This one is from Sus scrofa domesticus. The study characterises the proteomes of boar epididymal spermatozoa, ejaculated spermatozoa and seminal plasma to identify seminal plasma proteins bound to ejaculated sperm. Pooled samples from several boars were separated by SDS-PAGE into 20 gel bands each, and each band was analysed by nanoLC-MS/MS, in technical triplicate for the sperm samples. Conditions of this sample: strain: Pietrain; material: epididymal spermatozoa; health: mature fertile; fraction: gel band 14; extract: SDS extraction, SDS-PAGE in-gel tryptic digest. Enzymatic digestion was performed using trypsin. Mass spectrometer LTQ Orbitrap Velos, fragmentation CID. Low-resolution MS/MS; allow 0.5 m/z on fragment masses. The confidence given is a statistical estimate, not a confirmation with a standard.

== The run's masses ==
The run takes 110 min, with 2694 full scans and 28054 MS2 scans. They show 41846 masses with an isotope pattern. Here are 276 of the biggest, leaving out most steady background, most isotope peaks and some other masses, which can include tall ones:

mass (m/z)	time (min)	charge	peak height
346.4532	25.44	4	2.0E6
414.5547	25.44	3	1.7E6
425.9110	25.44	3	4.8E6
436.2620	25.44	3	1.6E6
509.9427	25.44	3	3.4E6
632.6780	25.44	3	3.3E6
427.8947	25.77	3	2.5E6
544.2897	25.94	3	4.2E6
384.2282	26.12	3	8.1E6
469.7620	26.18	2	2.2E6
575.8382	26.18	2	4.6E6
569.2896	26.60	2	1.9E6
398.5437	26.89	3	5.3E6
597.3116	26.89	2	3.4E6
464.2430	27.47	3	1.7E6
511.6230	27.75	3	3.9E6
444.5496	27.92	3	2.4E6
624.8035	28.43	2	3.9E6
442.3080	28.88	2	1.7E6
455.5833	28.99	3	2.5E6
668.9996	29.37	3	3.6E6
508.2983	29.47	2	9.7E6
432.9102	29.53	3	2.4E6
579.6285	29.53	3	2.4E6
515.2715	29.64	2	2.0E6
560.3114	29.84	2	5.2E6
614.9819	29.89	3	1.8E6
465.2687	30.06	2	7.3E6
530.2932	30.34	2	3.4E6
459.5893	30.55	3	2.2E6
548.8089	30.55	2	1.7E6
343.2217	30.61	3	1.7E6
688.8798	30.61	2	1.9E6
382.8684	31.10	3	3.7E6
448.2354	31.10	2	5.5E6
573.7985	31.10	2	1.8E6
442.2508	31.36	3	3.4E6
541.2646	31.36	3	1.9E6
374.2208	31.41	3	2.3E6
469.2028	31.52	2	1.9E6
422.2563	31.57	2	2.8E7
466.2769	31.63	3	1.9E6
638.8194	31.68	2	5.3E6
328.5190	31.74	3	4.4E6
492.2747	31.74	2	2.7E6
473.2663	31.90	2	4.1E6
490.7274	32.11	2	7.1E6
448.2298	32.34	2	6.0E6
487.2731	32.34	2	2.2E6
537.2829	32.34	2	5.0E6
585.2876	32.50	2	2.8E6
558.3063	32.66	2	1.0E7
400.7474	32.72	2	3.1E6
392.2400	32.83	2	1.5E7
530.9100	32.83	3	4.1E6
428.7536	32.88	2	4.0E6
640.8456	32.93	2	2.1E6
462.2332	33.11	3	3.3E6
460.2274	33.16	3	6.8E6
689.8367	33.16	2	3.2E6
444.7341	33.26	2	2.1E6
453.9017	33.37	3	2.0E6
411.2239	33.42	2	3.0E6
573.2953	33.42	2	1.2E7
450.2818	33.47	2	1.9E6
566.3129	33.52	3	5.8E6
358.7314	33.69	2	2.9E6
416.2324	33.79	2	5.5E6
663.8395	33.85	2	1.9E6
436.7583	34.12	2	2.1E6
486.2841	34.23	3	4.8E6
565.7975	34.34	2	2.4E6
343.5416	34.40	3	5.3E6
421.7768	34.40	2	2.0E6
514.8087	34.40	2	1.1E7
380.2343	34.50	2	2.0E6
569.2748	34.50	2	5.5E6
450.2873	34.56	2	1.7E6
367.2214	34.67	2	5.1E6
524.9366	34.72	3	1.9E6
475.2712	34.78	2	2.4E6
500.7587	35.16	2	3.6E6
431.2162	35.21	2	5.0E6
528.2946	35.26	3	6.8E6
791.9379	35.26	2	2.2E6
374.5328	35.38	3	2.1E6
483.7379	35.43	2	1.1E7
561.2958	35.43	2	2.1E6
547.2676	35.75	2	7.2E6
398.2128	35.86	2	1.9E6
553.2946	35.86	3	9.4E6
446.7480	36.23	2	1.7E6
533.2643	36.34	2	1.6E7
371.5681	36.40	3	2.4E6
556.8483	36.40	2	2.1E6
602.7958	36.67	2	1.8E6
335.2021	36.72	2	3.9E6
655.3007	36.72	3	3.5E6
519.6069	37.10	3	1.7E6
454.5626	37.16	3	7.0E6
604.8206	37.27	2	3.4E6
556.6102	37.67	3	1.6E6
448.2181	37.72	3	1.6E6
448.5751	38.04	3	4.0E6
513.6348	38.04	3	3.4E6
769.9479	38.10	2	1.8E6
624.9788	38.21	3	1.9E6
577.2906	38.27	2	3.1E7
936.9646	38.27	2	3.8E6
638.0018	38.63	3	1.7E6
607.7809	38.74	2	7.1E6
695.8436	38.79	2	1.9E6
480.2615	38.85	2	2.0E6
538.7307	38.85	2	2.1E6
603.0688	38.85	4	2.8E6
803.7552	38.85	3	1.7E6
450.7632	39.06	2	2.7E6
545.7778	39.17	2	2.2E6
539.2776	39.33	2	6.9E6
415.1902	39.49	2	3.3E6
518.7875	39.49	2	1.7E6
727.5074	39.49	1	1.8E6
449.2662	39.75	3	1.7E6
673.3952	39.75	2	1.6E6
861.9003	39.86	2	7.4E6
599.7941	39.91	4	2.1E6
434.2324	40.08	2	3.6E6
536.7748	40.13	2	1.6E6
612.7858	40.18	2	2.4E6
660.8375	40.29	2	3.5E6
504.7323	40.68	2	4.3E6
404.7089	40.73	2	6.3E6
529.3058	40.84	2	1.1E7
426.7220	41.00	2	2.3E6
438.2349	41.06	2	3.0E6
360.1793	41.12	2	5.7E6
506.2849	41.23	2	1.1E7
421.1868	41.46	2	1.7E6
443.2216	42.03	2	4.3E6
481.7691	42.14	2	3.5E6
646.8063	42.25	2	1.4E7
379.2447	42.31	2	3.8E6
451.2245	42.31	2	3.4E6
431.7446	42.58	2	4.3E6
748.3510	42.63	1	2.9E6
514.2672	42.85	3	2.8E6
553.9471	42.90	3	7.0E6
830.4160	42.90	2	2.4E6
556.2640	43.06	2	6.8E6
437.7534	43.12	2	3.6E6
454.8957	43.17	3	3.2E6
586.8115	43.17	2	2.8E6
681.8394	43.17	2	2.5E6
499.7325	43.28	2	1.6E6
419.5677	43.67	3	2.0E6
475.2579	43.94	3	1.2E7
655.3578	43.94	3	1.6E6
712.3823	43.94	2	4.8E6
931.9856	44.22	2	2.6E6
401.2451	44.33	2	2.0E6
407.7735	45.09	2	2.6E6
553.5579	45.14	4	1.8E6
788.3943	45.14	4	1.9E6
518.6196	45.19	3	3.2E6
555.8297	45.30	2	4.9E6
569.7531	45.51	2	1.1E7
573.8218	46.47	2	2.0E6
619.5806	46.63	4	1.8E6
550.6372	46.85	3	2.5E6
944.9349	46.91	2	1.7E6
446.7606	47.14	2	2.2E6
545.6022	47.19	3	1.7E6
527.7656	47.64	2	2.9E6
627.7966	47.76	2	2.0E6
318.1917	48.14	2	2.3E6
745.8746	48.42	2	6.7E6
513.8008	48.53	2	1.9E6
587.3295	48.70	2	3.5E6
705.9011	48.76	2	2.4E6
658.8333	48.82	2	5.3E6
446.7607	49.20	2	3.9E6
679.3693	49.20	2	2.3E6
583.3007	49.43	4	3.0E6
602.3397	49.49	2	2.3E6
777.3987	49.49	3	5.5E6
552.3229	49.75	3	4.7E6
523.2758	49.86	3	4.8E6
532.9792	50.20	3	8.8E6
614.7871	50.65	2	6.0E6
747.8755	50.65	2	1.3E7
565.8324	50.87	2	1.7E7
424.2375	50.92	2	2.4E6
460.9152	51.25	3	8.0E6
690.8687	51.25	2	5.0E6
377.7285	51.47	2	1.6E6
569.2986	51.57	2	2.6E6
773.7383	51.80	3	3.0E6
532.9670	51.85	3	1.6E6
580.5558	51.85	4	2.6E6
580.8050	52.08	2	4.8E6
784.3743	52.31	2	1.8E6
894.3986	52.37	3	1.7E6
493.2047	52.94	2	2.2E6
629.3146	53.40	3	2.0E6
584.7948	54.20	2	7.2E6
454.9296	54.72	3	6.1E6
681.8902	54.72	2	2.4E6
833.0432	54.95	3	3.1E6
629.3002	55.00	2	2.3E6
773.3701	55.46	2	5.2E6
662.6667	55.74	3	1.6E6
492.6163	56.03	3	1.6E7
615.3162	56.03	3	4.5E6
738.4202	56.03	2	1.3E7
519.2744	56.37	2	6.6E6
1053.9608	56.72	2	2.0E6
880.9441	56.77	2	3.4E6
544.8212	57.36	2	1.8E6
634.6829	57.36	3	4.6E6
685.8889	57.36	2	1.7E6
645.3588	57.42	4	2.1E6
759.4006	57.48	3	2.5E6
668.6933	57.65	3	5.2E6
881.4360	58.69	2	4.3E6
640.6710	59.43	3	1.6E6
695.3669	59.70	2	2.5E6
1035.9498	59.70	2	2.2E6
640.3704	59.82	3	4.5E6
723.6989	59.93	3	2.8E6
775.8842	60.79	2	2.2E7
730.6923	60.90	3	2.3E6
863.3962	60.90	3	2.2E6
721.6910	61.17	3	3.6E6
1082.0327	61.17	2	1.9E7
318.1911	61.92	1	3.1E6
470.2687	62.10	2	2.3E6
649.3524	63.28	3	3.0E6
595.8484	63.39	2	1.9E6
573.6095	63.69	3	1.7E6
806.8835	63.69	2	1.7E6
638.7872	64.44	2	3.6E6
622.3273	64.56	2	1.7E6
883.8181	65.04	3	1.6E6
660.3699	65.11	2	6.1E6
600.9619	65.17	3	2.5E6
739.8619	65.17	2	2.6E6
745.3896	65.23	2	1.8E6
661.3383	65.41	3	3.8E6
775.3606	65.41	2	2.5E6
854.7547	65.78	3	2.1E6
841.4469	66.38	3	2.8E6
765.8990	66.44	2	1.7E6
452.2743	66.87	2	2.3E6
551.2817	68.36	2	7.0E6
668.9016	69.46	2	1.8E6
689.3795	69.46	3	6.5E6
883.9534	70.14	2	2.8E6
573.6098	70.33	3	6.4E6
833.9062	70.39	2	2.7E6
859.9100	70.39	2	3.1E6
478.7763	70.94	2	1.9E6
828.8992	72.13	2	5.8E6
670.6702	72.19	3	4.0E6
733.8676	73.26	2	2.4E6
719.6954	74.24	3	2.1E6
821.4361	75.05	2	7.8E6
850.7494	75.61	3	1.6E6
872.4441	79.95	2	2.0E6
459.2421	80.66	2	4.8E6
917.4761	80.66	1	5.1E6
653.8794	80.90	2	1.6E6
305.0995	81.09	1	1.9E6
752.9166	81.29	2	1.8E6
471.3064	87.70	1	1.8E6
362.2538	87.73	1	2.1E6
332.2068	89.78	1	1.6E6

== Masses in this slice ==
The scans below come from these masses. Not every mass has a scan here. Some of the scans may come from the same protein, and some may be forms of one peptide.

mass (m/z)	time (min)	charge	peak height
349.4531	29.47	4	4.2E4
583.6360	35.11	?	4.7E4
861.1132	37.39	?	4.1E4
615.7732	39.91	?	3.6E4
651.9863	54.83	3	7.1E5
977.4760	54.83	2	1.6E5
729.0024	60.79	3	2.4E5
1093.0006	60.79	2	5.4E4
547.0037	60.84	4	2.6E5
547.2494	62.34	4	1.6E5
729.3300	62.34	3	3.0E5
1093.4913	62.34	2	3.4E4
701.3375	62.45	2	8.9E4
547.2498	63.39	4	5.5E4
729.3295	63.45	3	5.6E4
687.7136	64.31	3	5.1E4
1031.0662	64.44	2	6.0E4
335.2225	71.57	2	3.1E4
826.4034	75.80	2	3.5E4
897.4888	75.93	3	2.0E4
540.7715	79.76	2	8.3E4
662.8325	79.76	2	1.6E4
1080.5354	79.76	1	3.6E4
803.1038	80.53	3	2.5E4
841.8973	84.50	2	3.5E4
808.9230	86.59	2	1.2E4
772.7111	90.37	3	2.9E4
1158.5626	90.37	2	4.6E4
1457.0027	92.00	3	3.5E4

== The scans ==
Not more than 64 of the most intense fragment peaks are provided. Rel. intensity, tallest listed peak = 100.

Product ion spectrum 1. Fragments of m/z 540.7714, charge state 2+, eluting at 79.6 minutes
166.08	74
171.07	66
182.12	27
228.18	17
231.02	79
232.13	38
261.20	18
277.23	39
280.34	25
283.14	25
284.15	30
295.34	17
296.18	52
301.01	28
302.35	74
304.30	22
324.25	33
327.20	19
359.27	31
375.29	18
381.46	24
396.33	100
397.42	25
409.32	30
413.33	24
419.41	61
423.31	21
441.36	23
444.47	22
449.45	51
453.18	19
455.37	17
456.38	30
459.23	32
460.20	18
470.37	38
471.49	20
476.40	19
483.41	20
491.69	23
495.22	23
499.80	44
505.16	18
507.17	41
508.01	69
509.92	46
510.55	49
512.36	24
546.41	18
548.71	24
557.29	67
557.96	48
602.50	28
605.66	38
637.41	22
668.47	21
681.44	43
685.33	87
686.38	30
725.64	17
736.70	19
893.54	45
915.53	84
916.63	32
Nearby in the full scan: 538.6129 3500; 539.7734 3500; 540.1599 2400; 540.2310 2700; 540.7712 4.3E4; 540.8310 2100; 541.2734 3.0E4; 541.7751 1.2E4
Proposed sequence: VASWLQTEF (confident)
Protein: Acrosin-binding protein (ACRBP, Q29016)
Assigned peaks:
166.08  y(1)
171.07  b(2)
557.29  b(5)
637.41  y(5)
685.33  b(6)
686.38  b(6) iso1
915.53  b(8)
916.63  b(8) iso1

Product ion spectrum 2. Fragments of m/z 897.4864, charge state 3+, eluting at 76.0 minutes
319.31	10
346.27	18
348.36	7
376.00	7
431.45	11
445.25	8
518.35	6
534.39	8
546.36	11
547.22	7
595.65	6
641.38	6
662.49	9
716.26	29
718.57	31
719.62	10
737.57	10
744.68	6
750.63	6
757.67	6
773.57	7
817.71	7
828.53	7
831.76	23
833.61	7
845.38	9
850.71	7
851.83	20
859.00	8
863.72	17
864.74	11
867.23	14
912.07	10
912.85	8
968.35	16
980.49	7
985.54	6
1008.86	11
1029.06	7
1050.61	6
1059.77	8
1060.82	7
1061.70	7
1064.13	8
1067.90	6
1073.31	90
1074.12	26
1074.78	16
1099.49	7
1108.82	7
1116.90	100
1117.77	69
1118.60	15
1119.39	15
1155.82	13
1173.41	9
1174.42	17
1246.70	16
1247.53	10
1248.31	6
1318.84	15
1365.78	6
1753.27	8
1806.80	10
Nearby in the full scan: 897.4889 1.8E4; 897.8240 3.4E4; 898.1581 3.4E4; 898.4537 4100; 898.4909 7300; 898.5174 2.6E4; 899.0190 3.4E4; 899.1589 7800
Proposed sequence: TPFISPLLASQSMSIGTQIGTLKSGR (fairly confident)
Protein: Acrosin-binding protein (ACRBP, Q29016)
Assigned peaks:
319.31  y(3)
346.27  b(3)
431.45  a(4)
518.35  a(5)
546.36  b(5)
718.57  y(7)
719.62  y(7) iso1
831.76  y(8) or y(24)^3+
968.35  y(19)^2+
1064.13  y(21)-18^2+
1073.31  y(21)^2+
1116.90  y(22)^2+
1117.77  y(11)
1118.60  y(11) iso1
1155.82  b(11)
1173.41  y(23)^2+
1246.70  y(24)^2+

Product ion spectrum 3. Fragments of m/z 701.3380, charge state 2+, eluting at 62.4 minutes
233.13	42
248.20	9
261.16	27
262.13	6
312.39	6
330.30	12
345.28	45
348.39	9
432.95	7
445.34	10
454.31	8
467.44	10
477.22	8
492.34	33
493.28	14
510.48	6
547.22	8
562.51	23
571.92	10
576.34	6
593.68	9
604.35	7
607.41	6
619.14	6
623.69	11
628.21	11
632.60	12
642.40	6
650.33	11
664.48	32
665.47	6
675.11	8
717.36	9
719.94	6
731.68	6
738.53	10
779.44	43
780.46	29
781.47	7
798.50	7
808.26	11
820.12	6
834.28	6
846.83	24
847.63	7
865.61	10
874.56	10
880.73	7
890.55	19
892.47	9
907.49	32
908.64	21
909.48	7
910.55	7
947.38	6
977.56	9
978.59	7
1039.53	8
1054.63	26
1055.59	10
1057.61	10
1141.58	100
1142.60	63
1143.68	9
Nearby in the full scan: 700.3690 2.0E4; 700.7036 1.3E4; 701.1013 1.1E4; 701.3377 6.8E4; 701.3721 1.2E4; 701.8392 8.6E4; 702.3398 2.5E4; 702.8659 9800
Proposed sequence: FLSFQDGDFPTK (confident)
Protein: Acrosin-binding protein (ACRBP, Q29016)
Assigned peaks:
233.13  a(2)
248.20  y(2)
261.16  b(2)
330.30  b(3)-18
345.28  y(3)
348.39  b(3)
454.31  y(8)^2+
492.34  y(4)
493.28  y(4) iso1
562.51  y(10)-18^2+
607.41  y(5)
664.48  y(6)
665.47  y(6) iso1
738.53  b(6)
779.44  y(7)
892.47  b(8)-18
907.49  y(8)
908.64  y(8) iso1
1039.53  b(9)-18
1054.63  y(9)
1055.59  y(9) iso1
1057.61  b(9)
1141.58  y(10)
1142.60  y(10) iso1

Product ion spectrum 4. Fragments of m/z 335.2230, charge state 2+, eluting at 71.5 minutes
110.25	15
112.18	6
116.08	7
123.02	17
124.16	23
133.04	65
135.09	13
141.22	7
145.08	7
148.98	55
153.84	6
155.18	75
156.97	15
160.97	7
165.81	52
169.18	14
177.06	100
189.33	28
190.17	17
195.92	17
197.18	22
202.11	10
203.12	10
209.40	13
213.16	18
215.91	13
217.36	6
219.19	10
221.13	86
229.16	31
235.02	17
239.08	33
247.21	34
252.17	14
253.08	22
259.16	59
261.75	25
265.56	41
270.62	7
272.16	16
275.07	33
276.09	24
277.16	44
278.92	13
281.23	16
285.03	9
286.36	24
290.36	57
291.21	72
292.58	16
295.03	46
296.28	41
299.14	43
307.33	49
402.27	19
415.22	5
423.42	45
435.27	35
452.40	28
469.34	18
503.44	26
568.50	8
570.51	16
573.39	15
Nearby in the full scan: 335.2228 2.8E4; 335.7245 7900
Proposed sequence: unassigned

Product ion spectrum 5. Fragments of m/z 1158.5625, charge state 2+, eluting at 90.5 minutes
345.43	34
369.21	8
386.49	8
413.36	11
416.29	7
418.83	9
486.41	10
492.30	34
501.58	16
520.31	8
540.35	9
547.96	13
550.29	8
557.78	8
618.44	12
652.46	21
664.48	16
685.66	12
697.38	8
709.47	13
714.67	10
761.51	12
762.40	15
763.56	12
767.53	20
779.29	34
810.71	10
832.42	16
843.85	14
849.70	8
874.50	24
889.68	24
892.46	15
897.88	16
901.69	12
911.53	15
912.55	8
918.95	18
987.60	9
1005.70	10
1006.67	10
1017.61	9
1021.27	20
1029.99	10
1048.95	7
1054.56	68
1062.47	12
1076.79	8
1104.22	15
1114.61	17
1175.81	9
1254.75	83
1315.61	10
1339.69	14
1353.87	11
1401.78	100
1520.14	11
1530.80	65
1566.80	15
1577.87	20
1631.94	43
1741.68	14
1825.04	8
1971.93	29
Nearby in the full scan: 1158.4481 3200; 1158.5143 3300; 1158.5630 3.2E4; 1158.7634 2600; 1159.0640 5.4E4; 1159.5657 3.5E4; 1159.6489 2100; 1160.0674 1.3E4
Relative to scan 3, the neutral mass is about 914.45 Da heavier. Shared peaks include that scan's y(3), y(4), y(6), y(7) and y(9). Shifted by that mass: that scan's b(2) to 1175.81 (b(10) here), b(9) to 1971.93 (b(17) here).
Proposed sequence: VASWLQTEFLSFQDGDFPTK (confident)
Protein: Acrosin-binding protein (ACRBP, Q29016)
Assigned peaks:
345.43  y(3)
416.29  a(4)
492.30  y(4)
664.48  y(6)
685.66  b(6)
761.51  y(7)-18
762.40  y(7)-17
779.29  y(7)
1021.27  y(17)-18^2+
1029.99  y(17)^2+
1054.56  y(9)
1062.47  b(9)
1175.81  b(10)
1254.75  y(11)
1401.78  y(12)
1530.80  y(13)
1631.94  y(14)
1825.04  b(16)
1971.93  b(17)

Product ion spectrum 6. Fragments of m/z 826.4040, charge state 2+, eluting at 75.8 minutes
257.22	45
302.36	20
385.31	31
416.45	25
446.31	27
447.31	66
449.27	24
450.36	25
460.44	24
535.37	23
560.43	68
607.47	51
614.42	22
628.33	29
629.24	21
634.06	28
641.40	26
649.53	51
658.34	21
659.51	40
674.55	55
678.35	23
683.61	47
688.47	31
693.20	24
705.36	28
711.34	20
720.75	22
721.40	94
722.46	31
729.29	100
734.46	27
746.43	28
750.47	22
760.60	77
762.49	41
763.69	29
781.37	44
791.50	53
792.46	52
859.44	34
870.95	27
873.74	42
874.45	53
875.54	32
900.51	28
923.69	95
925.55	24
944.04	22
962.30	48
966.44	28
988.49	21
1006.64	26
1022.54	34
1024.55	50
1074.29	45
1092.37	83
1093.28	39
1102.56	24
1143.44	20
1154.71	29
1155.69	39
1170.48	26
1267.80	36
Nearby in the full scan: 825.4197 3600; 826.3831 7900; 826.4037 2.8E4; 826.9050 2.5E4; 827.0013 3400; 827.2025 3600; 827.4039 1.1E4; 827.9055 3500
Proposed sequence: C(+39.99)LQNETYTVLTQAK (leaning)
Protein: Acrosin-binding protein (ACRBP, Q29016), if the peptide is right
Assigned peaks:
257.22  b(2)
385.31  b(3)
447.31  y(4)
560.43  y(5)
628.33  b(5)
641.40  y(6)-18
659.51  y(6)
711.34  b(6)-18
729.29  b(6)
760.60  y(7)
874.45  b(7)-18
875.54  b(7)-18 iso1
923.69  y(8)
1006.64  y(9)-18
1024.55  y(9)
1092.37  b(9)
1093.28  b(9) iso1
1267.80  y(11)

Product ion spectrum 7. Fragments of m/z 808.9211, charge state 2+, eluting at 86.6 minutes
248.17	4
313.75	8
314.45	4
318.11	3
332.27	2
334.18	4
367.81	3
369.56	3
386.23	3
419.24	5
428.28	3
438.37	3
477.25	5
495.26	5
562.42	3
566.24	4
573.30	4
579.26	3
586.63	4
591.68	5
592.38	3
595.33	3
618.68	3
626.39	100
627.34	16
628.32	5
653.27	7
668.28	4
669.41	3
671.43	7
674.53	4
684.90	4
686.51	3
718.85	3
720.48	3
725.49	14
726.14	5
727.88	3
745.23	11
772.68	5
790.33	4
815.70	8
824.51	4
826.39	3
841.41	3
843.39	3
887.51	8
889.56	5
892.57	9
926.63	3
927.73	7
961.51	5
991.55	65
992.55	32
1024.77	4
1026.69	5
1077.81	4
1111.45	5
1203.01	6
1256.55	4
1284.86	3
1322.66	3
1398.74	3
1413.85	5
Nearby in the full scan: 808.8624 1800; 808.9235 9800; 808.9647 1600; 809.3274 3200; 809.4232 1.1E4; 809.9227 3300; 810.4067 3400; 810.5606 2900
Proposed sequence: M(+15.99)ALDKVAFVPFSYL (confident)
Protein: Angiotensin-converting enzyme (ACE, F1RRW5)
Assigned peaks:
332.27  b(3)
419.24  a(4)
626.39  y(5)
627.34  y(5) iso1
674.53  b(6)
725.49  y(6)
892.57  b(8)
991.55  b(9)
992.55  b(9) iso1
1322.66  b(12)
1398.74  y(12)

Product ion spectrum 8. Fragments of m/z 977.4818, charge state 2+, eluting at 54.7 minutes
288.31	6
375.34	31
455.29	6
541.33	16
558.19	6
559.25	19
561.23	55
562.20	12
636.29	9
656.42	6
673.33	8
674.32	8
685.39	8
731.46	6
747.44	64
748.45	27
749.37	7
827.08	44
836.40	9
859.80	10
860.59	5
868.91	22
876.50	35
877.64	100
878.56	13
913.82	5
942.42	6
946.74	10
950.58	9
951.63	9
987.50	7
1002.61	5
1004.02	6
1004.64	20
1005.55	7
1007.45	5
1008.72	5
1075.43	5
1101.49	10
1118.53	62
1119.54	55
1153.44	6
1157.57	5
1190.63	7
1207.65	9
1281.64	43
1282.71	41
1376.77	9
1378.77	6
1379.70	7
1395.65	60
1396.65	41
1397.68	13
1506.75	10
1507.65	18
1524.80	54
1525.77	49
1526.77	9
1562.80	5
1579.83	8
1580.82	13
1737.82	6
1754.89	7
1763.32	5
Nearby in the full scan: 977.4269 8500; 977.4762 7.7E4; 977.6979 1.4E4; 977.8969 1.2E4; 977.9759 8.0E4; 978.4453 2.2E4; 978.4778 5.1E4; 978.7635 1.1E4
Proposed sequence: SITKENYNQEWWSLR (fairly confident)
Protein: Angiotensin-converting enzyme (ACE, F1RRW5)
Assigned peaks:
288.31  y(2)
375.34  y(3)
541.33  b(5)-18
559.25  b(5)
561.23  y(4)
562.20  y(4) iso1
656.42  b(6)-17
673.33  b(6)
747.44  y(5)
748.45  y(5) iso1
827.08  y(12)^2+
836.40  b(7)
876.50  y(6)
877.64  y(13)^2+
950.58  b(8)
987.50  y(7)-17
1004.64  y(7)
1005.55  y(7) iso1
1101.49  y(8)-17
1118.53  y(8)
1119.54  y(8) iso1
1190.63  b(10)-17
1207.65  b(10)
1281.64  y(9)
1282.71  y(9) iso1
1376.77  b(11)-17
1378.77  y(10)-17
1395.65  y(10)
1396.65  y(10) iso1
1506.75  y(11)-18
1507.65  y(11)-17
1524.80  y(11)
1525.77  y(11) iso1
1562.80  b(12)-17
1579.83  b(12)

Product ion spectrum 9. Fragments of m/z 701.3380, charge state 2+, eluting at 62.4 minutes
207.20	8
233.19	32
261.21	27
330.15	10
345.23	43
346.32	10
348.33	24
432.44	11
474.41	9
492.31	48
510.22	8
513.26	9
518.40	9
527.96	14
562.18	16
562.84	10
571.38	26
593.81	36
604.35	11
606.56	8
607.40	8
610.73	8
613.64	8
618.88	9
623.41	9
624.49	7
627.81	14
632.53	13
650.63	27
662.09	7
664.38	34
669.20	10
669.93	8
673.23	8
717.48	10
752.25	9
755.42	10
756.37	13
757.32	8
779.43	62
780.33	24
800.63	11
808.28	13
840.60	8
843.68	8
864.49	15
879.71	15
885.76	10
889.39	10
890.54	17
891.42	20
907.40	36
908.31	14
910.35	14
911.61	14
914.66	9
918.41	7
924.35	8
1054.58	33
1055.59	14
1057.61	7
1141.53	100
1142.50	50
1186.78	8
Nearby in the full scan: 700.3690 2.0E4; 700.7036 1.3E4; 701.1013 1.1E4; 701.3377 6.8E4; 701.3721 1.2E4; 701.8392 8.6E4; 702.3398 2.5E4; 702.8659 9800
The same precursor as scan 3 and at about the same time. The peaks in common include scan 3's b(9), y(3), y(4), y(6), y(7), y(8), y(9) and y(10).
Proposed sequence: FLSFQDGDFPTK (confident)
Protein: Acrosin-binding protein (ACRBP, Q29016)
Assigned peaks:
233.19  a(2)
261.21  b(2)
330.15  b(3)-18
345.23  y(3)
348.33  b(3)
492.31  y(4)
527.96  y(9)^2+
571.38  y(10)^2+
623.41  b(5)
627.81  y(11)^2+
664.38  y(6)
779.43  y(7)
780.33  y(7) iso1
889.39  y(8)-18
907.40  y(8)
908.31  y(8) iso1
910.35  b(8)
1054.58  y(9)
1055.59  y(9) iso1
1057.61  b(9)
1141.53  y(10)
1142.50  y(10) iso1

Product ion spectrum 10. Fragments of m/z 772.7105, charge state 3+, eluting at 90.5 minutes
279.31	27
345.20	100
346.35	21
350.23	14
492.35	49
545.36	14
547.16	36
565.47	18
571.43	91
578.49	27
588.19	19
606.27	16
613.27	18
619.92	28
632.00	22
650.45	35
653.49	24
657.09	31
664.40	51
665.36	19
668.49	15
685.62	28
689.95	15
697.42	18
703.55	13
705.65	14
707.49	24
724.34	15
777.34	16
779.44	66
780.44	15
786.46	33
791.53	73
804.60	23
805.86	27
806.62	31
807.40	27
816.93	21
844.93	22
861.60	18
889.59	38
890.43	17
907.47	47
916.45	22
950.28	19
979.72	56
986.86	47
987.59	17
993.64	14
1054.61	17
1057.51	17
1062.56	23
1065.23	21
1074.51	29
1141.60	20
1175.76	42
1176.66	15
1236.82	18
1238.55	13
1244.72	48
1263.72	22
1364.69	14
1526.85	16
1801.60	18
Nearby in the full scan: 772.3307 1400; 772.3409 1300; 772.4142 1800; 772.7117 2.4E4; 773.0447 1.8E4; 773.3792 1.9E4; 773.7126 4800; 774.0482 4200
The same neutral mass as scan 5, in a different charge state and at about the same time. Shared peaks include scan 5's b(9), b(10), y(3), y(4), y(6), y(7) and y(9).
Proposed sequence: VASWLQTEFLSFQDGDFPTK (confident)
Protein: Acrosin-binding protein (ACRBP, Q29016)
Assigned peaks:
279.31  b(5)^2+
345.20  y(3)
492.35  y(4)
571.43  y(10)^2+
632.00  b(11)^2+
664.40  y(6)
665.36  y(6) iso1
668.49  b(6)-17
705.65  b(12)^2+
779.44  y(7)
780.44  y(7) iso1
786.46  b(7)
907.47  y(8)
986.86  b(17)^2+
1054.61  y(9)
1062.56  b(9)
1141.60  y(10)
1175.76  b(10)
1176.66  b(10) iso1
1244.72  b(11)-18

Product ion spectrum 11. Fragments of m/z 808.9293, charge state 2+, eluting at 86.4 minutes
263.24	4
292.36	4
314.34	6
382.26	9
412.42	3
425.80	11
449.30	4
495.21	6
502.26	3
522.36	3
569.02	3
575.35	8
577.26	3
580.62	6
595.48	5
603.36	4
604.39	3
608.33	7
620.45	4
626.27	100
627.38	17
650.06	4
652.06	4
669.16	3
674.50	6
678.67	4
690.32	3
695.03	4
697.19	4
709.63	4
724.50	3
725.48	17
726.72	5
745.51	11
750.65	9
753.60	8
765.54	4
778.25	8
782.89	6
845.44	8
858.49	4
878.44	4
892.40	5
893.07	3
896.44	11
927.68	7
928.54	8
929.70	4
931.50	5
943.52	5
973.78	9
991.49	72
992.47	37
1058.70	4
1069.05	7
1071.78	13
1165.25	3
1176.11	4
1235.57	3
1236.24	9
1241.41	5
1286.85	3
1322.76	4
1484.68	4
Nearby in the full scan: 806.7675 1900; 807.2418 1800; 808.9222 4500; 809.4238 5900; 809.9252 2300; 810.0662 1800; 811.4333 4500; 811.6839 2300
The same precursor as scan 7 and at about the same time. Shared peaks include that scan's b(6), b(8), b(9), b(12), y(5) and y(6).
Proposed sequence: M(+15.99)ALDKVAFVPFSYL (fairly confident)
Protein: Angiotensin-converting enzyme (ACE, F1RRW5)
Assigned peaks:
314.34  b(3)-18
382.26  y(3)
575.35  b(5)
608.33  y(5)-18
626.27  y(5)
627.38  y(5) iso1
674.50  b(6)
725.48  y(6)
745.51  b(7)
892.40  b(8)
943.52  y(8)
973.78  b(9)-18
991.49  b(9)
992.47  b(9) iso1
1071.78  b(10)-17
1235.57  b(11)
1322.76  b(12)

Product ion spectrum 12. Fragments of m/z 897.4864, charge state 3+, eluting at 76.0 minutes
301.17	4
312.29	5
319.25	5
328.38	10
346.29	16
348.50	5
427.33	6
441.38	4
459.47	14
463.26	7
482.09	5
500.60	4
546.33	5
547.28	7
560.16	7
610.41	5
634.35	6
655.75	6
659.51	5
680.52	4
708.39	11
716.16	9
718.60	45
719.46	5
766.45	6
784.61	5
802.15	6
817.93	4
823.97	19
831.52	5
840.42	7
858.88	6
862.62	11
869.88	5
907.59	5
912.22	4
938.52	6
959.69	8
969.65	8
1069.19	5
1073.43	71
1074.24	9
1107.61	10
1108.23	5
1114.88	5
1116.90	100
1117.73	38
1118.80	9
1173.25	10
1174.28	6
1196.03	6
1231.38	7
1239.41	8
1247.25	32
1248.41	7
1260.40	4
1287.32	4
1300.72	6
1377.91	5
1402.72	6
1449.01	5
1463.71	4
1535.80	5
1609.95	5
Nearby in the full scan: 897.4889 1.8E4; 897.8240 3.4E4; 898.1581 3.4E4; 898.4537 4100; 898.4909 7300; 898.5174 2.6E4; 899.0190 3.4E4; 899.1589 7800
Same precursor as scan 2 and at about the same time. The peaks in common include that scan's b(3), b(5), y(3), y(7), y(21)^2+, y(22)^2+ and y(23)^2+.
Proposed sequence: TPFISPLLASQSMSIGTQIGTLKSGR (confident)
Protein: Acrosin-binding protein (ACRBP, Q29016)
Assigned peaks:
301.17  y(3)-18
319.25  y(3)
328.38  b(3)-18
346.29  b(3)
441.38  b(4)-18
459.47  b(4)
546.33  b(5)
659.51  y(13)^2+
716.16  y(21)^3+ or y(14)-18^2+
718.60  y(7)
719.46  y(7) iso1
831.52  y(8)
959.69  y(9)
1073.43  y(21)^2+
1107.61  y(22)-18^2+
1116.90  y(22)^2+
1173.25  y(23)^2+
1449.01  y(14)
1535.80  y(15)

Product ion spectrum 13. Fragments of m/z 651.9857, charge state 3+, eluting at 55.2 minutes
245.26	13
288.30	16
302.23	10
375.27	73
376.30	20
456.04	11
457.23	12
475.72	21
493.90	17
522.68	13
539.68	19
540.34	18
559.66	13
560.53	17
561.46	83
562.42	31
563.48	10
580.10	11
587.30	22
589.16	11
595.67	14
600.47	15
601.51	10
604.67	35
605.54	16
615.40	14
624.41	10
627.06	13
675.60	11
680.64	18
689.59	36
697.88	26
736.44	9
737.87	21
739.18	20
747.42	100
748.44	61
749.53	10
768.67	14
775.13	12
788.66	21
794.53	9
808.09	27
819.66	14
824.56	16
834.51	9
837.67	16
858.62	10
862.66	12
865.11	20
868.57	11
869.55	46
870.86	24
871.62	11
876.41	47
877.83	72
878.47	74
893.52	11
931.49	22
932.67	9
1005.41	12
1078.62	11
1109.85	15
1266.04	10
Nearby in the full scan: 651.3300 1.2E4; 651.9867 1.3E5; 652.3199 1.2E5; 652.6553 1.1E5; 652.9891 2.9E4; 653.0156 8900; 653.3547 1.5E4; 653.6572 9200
The same neutral mass as scan 8, in a different charge state and at about the same time. Shared peaks include that scan's y(2), y(3), y(4), y(5), y(6) and y(13)^2+.
Proposed sequence: SITKENYNQEWWSLR (confident)
Protein: Angiotensin-converting enzyme (ACE, F1RRW5)
Assigned peaks:
288.30  y(2)
302.23  b(3)
375.27  y(3)
376.30  y(3) iso1
475.72  b(8)^2+
539.68  b(9)^2+
561.46  y(4)
562.42  y(4) iso1
604.67  b(10)^2+
747.42  y(5)
748.44  y(5) iso1
876.41  y(6)
877.83  y(13)^2+
1078.62  b(9)

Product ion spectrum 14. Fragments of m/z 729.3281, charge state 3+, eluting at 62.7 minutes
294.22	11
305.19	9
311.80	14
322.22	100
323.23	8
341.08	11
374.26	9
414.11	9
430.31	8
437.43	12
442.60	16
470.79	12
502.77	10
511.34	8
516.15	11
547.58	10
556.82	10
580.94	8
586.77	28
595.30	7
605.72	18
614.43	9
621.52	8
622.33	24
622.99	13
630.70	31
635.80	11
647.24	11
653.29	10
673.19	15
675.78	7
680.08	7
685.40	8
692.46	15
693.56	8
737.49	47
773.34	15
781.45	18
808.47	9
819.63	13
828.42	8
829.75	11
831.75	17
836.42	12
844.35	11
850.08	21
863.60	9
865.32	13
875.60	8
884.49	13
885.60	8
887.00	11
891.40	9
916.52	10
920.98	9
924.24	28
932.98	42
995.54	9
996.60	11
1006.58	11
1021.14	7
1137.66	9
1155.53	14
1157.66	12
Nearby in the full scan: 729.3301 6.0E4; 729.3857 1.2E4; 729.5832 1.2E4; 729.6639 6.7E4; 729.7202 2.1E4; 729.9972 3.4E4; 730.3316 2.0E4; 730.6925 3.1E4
Proposed sequence: EVVC(+57.02)HASAWDFFN(+0.98)GKDFR (confident)
Protein: Angiotensin-converting enzyme (ACE, F1RRW5)
Assigned peaks:
305.19  y(2)-17
311.80  y(5)^2+
322.22  y(2)
622.33  y(5)
737.49  y(6)
781.45  y(13)^2+
836.42  b(8)-18
850.08  y(14)^2+
875.60  b(15)^2+
884.49  y(7)
885.60  y(7) iso1
932.98  b(16)^2+
1006.58  b(17)^2+
1155.53  b(10)

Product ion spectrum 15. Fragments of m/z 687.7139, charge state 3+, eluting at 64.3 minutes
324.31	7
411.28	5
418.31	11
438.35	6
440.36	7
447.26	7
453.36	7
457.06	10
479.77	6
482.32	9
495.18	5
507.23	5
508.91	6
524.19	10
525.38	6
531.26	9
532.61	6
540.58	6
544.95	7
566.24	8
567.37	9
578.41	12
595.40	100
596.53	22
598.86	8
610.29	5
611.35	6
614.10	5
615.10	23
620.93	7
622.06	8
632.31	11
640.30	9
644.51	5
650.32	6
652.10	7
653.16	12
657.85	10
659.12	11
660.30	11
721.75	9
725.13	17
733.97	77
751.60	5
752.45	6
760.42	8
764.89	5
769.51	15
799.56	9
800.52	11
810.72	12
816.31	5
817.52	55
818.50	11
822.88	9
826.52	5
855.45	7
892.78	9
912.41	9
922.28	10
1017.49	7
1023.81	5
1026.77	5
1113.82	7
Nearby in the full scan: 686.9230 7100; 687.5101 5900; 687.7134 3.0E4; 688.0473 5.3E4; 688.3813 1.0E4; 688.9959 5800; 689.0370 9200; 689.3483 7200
Proposed sequence: ISPLLASQSM(+15.99)SIGTQIGTLK (confident)
Protein: Acrosin-binding protein (ACRBP, Q29016)
Assigned peaks:
411.28  b(4)
418.31  y(4)
524.19  b(5)
531.26  y(5)
566.24  b(11)^2+
567.37  a(6)
595.40  b(6)
596.53  b(6) iso1
725.13  y(14)-18^2+
733.97  y(14)^2+
760.42  y(7)
769.51  y(15)^2+
799.56  y(8)-18
800.52  y(8)-17
817.52  y(8)
818.50  y(8) iso1
822.88  b(16)^2+
892.78  b(18)-18^2+
1017.49  y(10)

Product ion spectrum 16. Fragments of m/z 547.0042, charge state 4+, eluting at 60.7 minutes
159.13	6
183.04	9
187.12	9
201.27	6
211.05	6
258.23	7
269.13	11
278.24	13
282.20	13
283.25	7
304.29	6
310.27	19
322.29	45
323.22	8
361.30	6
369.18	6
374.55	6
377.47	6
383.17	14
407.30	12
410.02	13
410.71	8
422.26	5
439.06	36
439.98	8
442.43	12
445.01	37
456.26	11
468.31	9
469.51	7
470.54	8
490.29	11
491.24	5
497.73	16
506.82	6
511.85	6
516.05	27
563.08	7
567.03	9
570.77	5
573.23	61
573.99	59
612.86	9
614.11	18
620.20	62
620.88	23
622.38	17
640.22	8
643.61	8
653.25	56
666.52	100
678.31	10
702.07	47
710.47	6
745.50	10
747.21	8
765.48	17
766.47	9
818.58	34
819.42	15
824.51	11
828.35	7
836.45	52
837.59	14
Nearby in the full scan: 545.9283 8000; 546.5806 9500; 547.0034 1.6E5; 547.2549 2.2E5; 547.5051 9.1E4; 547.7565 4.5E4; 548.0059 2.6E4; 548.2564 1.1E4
Proposed sequence: EVVC(+57.02)HASAWDFFNGKDFR (confident)
Protein: Angiotensin-converting enzyme (ACE, F1RRW5)
Assigned peaks:
159.13  immonium W
201.27  a(2)
211.05  b(2)-18
310.27  b(3)-18
322.29  y(2)
442.43  y(7)^2+
511.85  b(9)-18^2+
516.05  y(8)^2+
573.23  y(9)^2+
620.20  y(15)^3+
622.38  y(5)
653.25  y(16)^3+
666.52  y(10)^2+
678.31  b(6)-18
702.07  y(11)^2+
745.50  y(12)^2+
836.45  b(8)-18
837.59  b(8)-18 iso1

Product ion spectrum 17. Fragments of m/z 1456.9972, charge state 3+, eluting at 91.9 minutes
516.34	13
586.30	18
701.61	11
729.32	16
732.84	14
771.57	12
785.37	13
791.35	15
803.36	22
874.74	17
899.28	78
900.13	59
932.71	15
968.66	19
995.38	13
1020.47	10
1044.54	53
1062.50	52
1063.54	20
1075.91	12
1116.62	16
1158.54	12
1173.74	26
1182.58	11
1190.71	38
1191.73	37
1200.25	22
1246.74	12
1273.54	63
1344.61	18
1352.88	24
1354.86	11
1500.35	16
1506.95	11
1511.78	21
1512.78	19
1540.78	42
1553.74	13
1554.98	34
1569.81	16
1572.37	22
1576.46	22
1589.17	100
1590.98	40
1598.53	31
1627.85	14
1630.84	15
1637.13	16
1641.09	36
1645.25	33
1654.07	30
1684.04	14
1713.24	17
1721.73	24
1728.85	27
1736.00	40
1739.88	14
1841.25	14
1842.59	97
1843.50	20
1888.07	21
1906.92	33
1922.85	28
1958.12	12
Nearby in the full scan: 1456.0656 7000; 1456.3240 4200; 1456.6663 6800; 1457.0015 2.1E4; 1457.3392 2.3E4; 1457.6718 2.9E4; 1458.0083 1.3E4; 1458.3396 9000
Proposed sequence: VASWLQ(+0.98)TEFLSFQDGDFPTKIC(+57.02)DTEYVQYPNYC(+57.02)AFK (tentative) / VASWLQTEFLSFQDGDFPTKIC(+57.02)DTEYVQYPN(+0.98)YC(+57.02)AFK (doubtful)
Too few site-determining ions to place the modification firmly.
Protein: Acrosin-binding protein (ACRBP, Q29016), if the peptide is right
Assigned peaks, taking the likeliest candidate:
785.37  y(6)-17
791.35  y(12)^2+
899.28  y(7)
1044.54  y(8)-18
1062.50  y(8)
1158.54  b(10)-18
1190.71  y(9)
1246.74  b(11)-17
1344.61  b(23)^2+
1540.78  b(26)^2+
1553.74  y(25)^2+
1736.00  b(29)^2+
1841.25  b(31)^2+
1842.59  y(30)^2+
1906.92  y(31)^2+
1922.85  b(32)^2+
1958.12  y(15)

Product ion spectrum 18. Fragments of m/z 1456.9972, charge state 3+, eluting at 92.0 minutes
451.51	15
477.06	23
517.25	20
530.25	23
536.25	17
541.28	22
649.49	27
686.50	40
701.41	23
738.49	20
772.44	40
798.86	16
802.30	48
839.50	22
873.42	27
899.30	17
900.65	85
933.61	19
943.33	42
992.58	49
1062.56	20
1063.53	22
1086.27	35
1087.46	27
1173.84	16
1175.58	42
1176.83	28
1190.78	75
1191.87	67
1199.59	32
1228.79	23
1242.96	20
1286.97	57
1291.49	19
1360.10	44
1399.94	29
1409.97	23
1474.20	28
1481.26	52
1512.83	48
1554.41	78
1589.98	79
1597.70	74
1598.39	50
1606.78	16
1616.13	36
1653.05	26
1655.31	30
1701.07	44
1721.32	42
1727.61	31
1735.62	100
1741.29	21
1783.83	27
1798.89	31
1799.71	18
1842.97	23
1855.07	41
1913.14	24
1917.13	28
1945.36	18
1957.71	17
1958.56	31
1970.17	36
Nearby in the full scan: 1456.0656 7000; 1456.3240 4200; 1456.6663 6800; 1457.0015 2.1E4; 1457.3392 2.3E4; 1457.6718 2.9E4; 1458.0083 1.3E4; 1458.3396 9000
Relative to scan 10, this peptide measures about 2052.86 Da heavier. The peaks in common include scan 10's b(9) and b(10). Moved by the same mass, divided by the ion's charge: scan 10's y(10)^2+ to 1597.70 (y(26)^2+ here).
Proposed sequence: VASWLQTEFLSFQDGDFPTKIC(+57.02)DTEYVQYPN(+0.98)YC(+57.02)AFK (leaning) / VASWLQTEFLSFQDGDFPTKIC(+57.02)DTEYVQ(+0.98)YPNYC(+57.02)AFK (doubtful)
Too few site-determining ions to place the modification firmly.
Protein: Acrosin-binding protein (ACRBP, Q29016)
Assigned peaks, taking the likeliest candidate:
900.65  y(7)
1062.56  b(9)
1063.53  y(8)
1173.84  y(9)-18
1175.58  b(10)
1199.59  y(19)^2+
1409.97  b(12)
1554.41  y(25)^2+
1589.98  b(27)^2+
1597.70  y(26)^2+
1653.05  b(14)
1735.62  b(29)^2+
1798.89  y(14)
1799.71  y(14) iso1
1842.97  y(30)^2+

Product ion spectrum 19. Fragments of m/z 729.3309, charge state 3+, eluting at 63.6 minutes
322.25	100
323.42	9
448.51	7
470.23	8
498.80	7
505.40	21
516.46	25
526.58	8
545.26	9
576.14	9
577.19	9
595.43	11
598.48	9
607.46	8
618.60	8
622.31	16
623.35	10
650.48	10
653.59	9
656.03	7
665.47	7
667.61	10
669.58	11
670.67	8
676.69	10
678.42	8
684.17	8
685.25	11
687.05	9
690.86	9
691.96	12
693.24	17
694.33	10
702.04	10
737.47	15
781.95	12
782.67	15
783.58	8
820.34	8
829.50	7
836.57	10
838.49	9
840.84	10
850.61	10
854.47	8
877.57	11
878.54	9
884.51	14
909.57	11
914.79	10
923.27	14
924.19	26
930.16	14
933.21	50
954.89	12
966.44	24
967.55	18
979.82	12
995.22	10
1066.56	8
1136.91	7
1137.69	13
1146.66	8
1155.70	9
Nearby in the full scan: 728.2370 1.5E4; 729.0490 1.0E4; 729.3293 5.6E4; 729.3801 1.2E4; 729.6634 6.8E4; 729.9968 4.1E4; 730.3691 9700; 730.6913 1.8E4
The same precursor as scan 14. Recurring here: that scan's b(10), b(16)^2+, y(2), y(5), y(6) and y(7).
Proposed sequence: EVVC(+57.02)HASAWDFFN(+0.98)GKDFR (fairly confident)
Protein: Angiotensin-converting enzyme (ACE, F1RRW5)
Assigned peaks:
322.25  y(2)
470.23  b(4)-18
516.46  y(8)^2+
622.31  y(5)
653.59  y(16)^3+
678.42  b(6)-18
737.47  y(6)
854.47  b(8)
884.51  y(7)
930.16  y(15)^2+
933.21  b(16)^2+
979.82  y(16)^2+
1146.66  y(9)
1155.70  b(10)

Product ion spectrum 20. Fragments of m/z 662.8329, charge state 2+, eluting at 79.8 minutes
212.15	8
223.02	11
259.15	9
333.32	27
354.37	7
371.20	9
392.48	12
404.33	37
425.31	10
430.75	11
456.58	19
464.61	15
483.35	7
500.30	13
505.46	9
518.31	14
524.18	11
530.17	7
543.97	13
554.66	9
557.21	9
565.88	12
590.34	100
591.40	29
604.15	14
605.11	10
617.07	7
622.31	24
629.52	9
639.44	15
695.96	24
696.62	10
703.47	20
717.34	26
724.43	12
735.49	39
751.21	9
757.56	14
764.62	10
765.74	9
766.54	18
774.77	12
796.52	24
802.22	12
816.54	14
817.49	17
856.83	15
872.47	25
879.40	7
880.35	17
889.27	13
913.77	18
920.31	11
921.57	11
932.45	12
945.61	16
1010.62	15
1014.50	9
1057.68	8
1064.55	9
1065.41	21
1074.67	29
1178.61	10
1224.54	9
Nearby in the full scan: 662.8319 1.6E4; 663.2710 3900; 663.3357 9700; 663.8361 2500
Proposed sequence: SYEELLWAWK (confident)
Protein: Angiotensin-converting enzyme (ACE, F1RRW5)
Assigned peaks:
333.32  y(2)
404.33  y(3)
590.34  y(4)
591.40  y(4) iso1
622.31  b(5)
703.47  y(5)
717.34  b(6)-18
735.49  b(6)
816.54  y(6)
921.57  b(7)
945.61  y(7)
1057.68  y(8)-17
1074.67  y(8)
1178.61  b(9)

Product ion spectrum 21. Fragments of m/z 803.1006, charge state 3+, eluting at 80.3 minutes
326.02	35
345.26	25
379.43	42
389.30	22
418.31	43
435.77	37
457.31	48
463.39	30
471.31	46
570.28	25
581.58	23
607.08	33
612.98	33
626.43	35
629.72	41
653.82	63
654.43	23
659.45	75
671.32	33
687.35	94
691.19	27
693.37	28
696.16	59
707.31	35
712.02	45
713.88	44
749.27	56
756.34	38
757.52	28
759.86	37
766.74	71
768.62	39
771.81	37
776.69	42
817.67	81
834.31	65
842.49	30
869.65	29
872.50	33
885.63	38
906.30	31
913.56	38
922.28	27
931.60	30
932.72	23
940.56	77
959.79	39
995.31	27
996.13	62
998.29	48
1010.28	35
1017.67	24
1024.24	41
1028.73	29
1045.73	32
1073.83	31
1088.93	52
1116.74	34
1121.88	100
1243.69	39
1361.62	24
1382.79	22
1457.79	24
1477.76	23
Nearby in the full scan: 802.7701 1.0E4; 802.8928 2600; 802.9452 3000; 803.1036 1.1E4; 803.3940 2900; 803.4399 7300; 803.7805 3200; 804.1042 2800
Proposed sequence: TPFISPLLASQ(+0.98)SM(+15.99)SIGTQIGTLK (leaning) / TPFISPLLASQSM(+15.99)SIGTQIGTLK at M+1 (doubtful)
Either deamidation, or the instrument picked a heavier isotope.
Protein: Acrosin-binding protein (ACRBP, Q29016)
Assigned peaks, taking the likeliest candidate:
418.31  y(4)
626.43  y(12)^2+
659.45  y(6)
691.19  y(13)^2+
696.16  b(13)^2+
869.65  b(8)
931.60  y(18)^2+
940.56  b(9)
995.31  b(19)^2+
1017.67  y(10)
1024.24  b(20)^2+
1243.69  b(12)
1477.76  b(14)

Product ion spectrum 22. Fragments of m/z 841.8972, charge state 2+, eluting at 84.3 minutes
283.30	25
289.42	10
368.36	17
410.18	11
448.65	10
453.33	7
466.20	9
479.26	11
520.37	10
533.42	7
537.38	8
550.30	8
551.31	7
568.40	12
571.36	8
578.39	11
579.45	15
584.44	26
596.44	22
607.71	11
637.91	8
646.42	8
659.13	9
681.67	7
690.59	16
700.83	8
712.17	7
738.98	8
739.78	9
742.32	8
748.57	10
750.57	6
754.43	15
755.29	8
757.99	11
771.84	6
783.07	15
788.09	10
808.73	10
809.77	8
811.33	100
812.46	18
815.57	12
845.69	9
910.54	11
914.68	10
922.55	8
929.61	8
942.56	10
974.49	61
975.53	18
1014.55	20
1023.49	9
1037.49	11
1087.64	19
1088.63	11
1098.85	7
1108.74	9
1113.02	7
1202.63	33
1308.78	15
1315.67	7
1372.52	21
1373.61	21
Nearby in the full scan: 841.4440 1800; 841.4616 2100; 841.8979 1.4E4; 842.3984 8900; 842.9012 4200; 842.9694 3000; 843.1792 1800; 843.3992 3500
Proposed sequence: FYGLDLYGGLRM(+15.99)DF (confident)
Protein: Acrosin-binding protein (ACRBP, Q29016)
Assigned peaks:
283.30  a(2)
368.36  b(3)
410.18  y(3)-18
453.33  a(4)
568.40  a(5)
578.39  b(5)-18
584.44  y(4)
596.44  b(5)
681.67  a(6)
754.43  y(6)
755.29  y(6) iso1
811.33  y(7)
812.46  y(7) iso1
929.61  b(8)
974.49  y(8)
975.53  y(8) iso1
1087.64  y(9)
1088.63  y(9) iso1
1202.63  y(10)
1315.67  y(11)
1372.52  y(12)
1373.61  y(12) iso1

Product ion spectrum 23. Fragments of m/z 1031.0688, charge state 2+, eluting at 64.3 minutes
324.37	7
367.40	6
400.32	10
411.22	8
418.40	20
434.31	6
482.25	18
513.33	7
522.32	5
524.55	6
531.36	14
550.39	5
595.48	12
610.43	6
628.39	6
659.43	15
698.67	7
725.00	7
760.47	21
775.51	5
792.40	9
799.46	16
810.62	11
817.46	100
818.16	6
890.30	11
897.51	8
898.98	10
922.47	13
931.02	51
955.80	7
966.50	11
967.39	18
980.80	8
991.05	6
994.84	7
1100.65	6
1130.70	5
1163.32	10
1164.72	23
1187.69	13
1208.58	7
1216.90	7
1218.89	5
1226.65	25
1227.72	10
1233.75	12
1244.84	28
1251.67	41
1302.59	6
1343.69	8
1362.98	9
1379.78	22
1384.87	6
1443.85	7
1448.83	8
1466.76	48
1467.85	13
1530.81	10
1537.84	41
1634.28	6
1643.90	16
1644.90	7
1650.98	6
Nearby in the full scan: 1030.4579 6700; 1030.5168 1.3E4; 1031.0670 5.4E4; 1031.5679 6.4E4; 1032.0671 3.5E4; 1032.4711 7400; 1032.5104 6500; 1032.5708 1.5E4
Same neutral mass as scan 15, at another charge and at about the same time. Recurring here: scan 15's b(4), b(5), b(6), y(4), y(5), y(7) and y(8).
Proposed sequence: ISPLLASQSM(+15.99)SIGTQIGTLK (confident)
Protein: Acrosin-binding protein (ACRBP, Q29016)
Assigned peaks:
400.32  y(4)-18
411.22  b(4)
418.40  y(4)
513.33  y(5)-18
524.55  b(5)
531.36  y(5)
595.48  b(6)
659.43  y(6)
725.00  y(14)-18^2+
760.47  y(7)
792.40  b(8)-18
799.46  y(8)-18
810.62  b(8)
817.46  y(8)
897.51  b(9)
931.02  y(18)^2+
1164.72  y(11)
1226.65  b(12)-18
1233.75  y(12)-18
1244.84  b(12)
1251.67  y(12)
1379.78  y(13)
1384.87  b(14)-18
1448.83  y(14)-18
1466.76  y(14)
1467.85  y(14) iso1
1530.81  b(15)
1537.84  y(15)
1643.90  b(16)
1644.90  b(16) iso1
1650.98  y(16)

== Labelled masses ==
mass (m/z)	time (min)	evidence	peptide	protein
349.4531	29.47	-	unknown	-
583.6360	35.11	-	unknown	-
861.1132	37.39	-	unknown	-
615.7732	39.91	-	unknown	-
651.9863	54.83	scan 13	SITKENYNQEWWSLR	ACE
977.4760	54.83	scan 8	SITKENYNQEWWSLR	ACE
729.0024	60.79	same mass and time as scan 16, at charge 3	EVVC(+57.02)HASAWDFFNGKDFR	ACE
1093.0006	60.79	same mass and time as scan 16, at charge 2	EVVC(+57.02)HASAWDFFNGKDFR	ACE
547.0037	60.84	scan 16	EVVC(+57.02)HASAWDFFNGKDFR	ACE
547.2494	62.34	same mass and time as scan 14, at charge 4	EVVC(+57.02)HASAWDFFN(+0.98)GKDFR	ACE
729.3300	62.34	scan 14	EVVC(+57.02)HASAWDFFN(+0.98)GKDFR	ACE
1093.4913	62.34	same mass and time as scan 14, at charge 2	EVVC(+57.02)HASAWDFFN(+0.98)GKDFR	ACE
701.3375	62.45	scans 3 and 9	FLSFQDGDFPTK	ACRBP
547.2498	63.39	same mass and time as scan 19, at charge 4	EVVC(+57.02)HASAWDFFN(+0.98)GKDFR	ACE
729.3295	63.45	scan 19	EVVC(+57.02)HASAWDFFN(+0.98)GKDFR	ACE
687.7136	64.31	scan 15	ISPLLASQSM(+15.99)SIGTQIGTLK	ACRBP
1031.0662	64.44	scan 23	ISPLLASQSM(+15.99)SIGTQIGTLK	ACRBP
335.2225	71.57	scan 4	unknown	-
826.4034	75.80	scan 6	C(+39.99)LQNETYTVLTQAK (uncertain)	ACRBP, if the peptide is right
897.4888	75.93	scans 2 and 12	TPFISPLLASQSMSIGTQIGTLKSGR	ACRBP
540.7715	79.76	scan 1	VASWLQTEF	ACRBP
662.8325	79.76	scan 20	SYEELLWAWK	ACE
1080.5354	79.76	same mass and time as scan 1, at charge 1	VASWLQTEF	ACRBP
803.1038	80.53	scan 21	TPFISPLLASQ(+0.98)SM(+15.99)SIGTQIGTLK (uncertain)	ACRBP
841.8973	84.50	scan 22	FYGLDLYGGLRM(+15.99)DF	ACRBP
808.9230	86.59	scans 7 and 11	M(+15.99)ALDKVAFVPFSYL	ACE
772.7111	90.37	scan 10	VASWLQTEFLSFQDGDFPTK	ACRBP
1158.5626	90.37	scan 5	VASWLQTEFLSFQDGDFPTK	ACRBP
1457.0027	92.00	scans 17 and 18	VASWLQTEFLSFQDGDFPTKIC(+57.02)DTEYVQYPN(+0.98)YC(+57.02)AFK (site uncertain)	ACRBP

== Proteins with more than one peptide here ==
- Scans 1, 2, 3, 5, 9, 10, 12, 15, 18, 21, 22 and 23: 8 peptides of Acrosin-binding protein (ACRBP, Q29016). These scans cover residues 398-437 and 452-487 of its 539 residues. Scans 6 and 17 may belong here too.
- Scans 7, 8, 11, 13, 14, 16, 19 and 20: 4 peptides of Angiotensin-converting enzyme (ACE, F1RRW5). These scans cover residues 782-791, 957-974, 1058-1071 and 1083-1097 of its 1309 residues.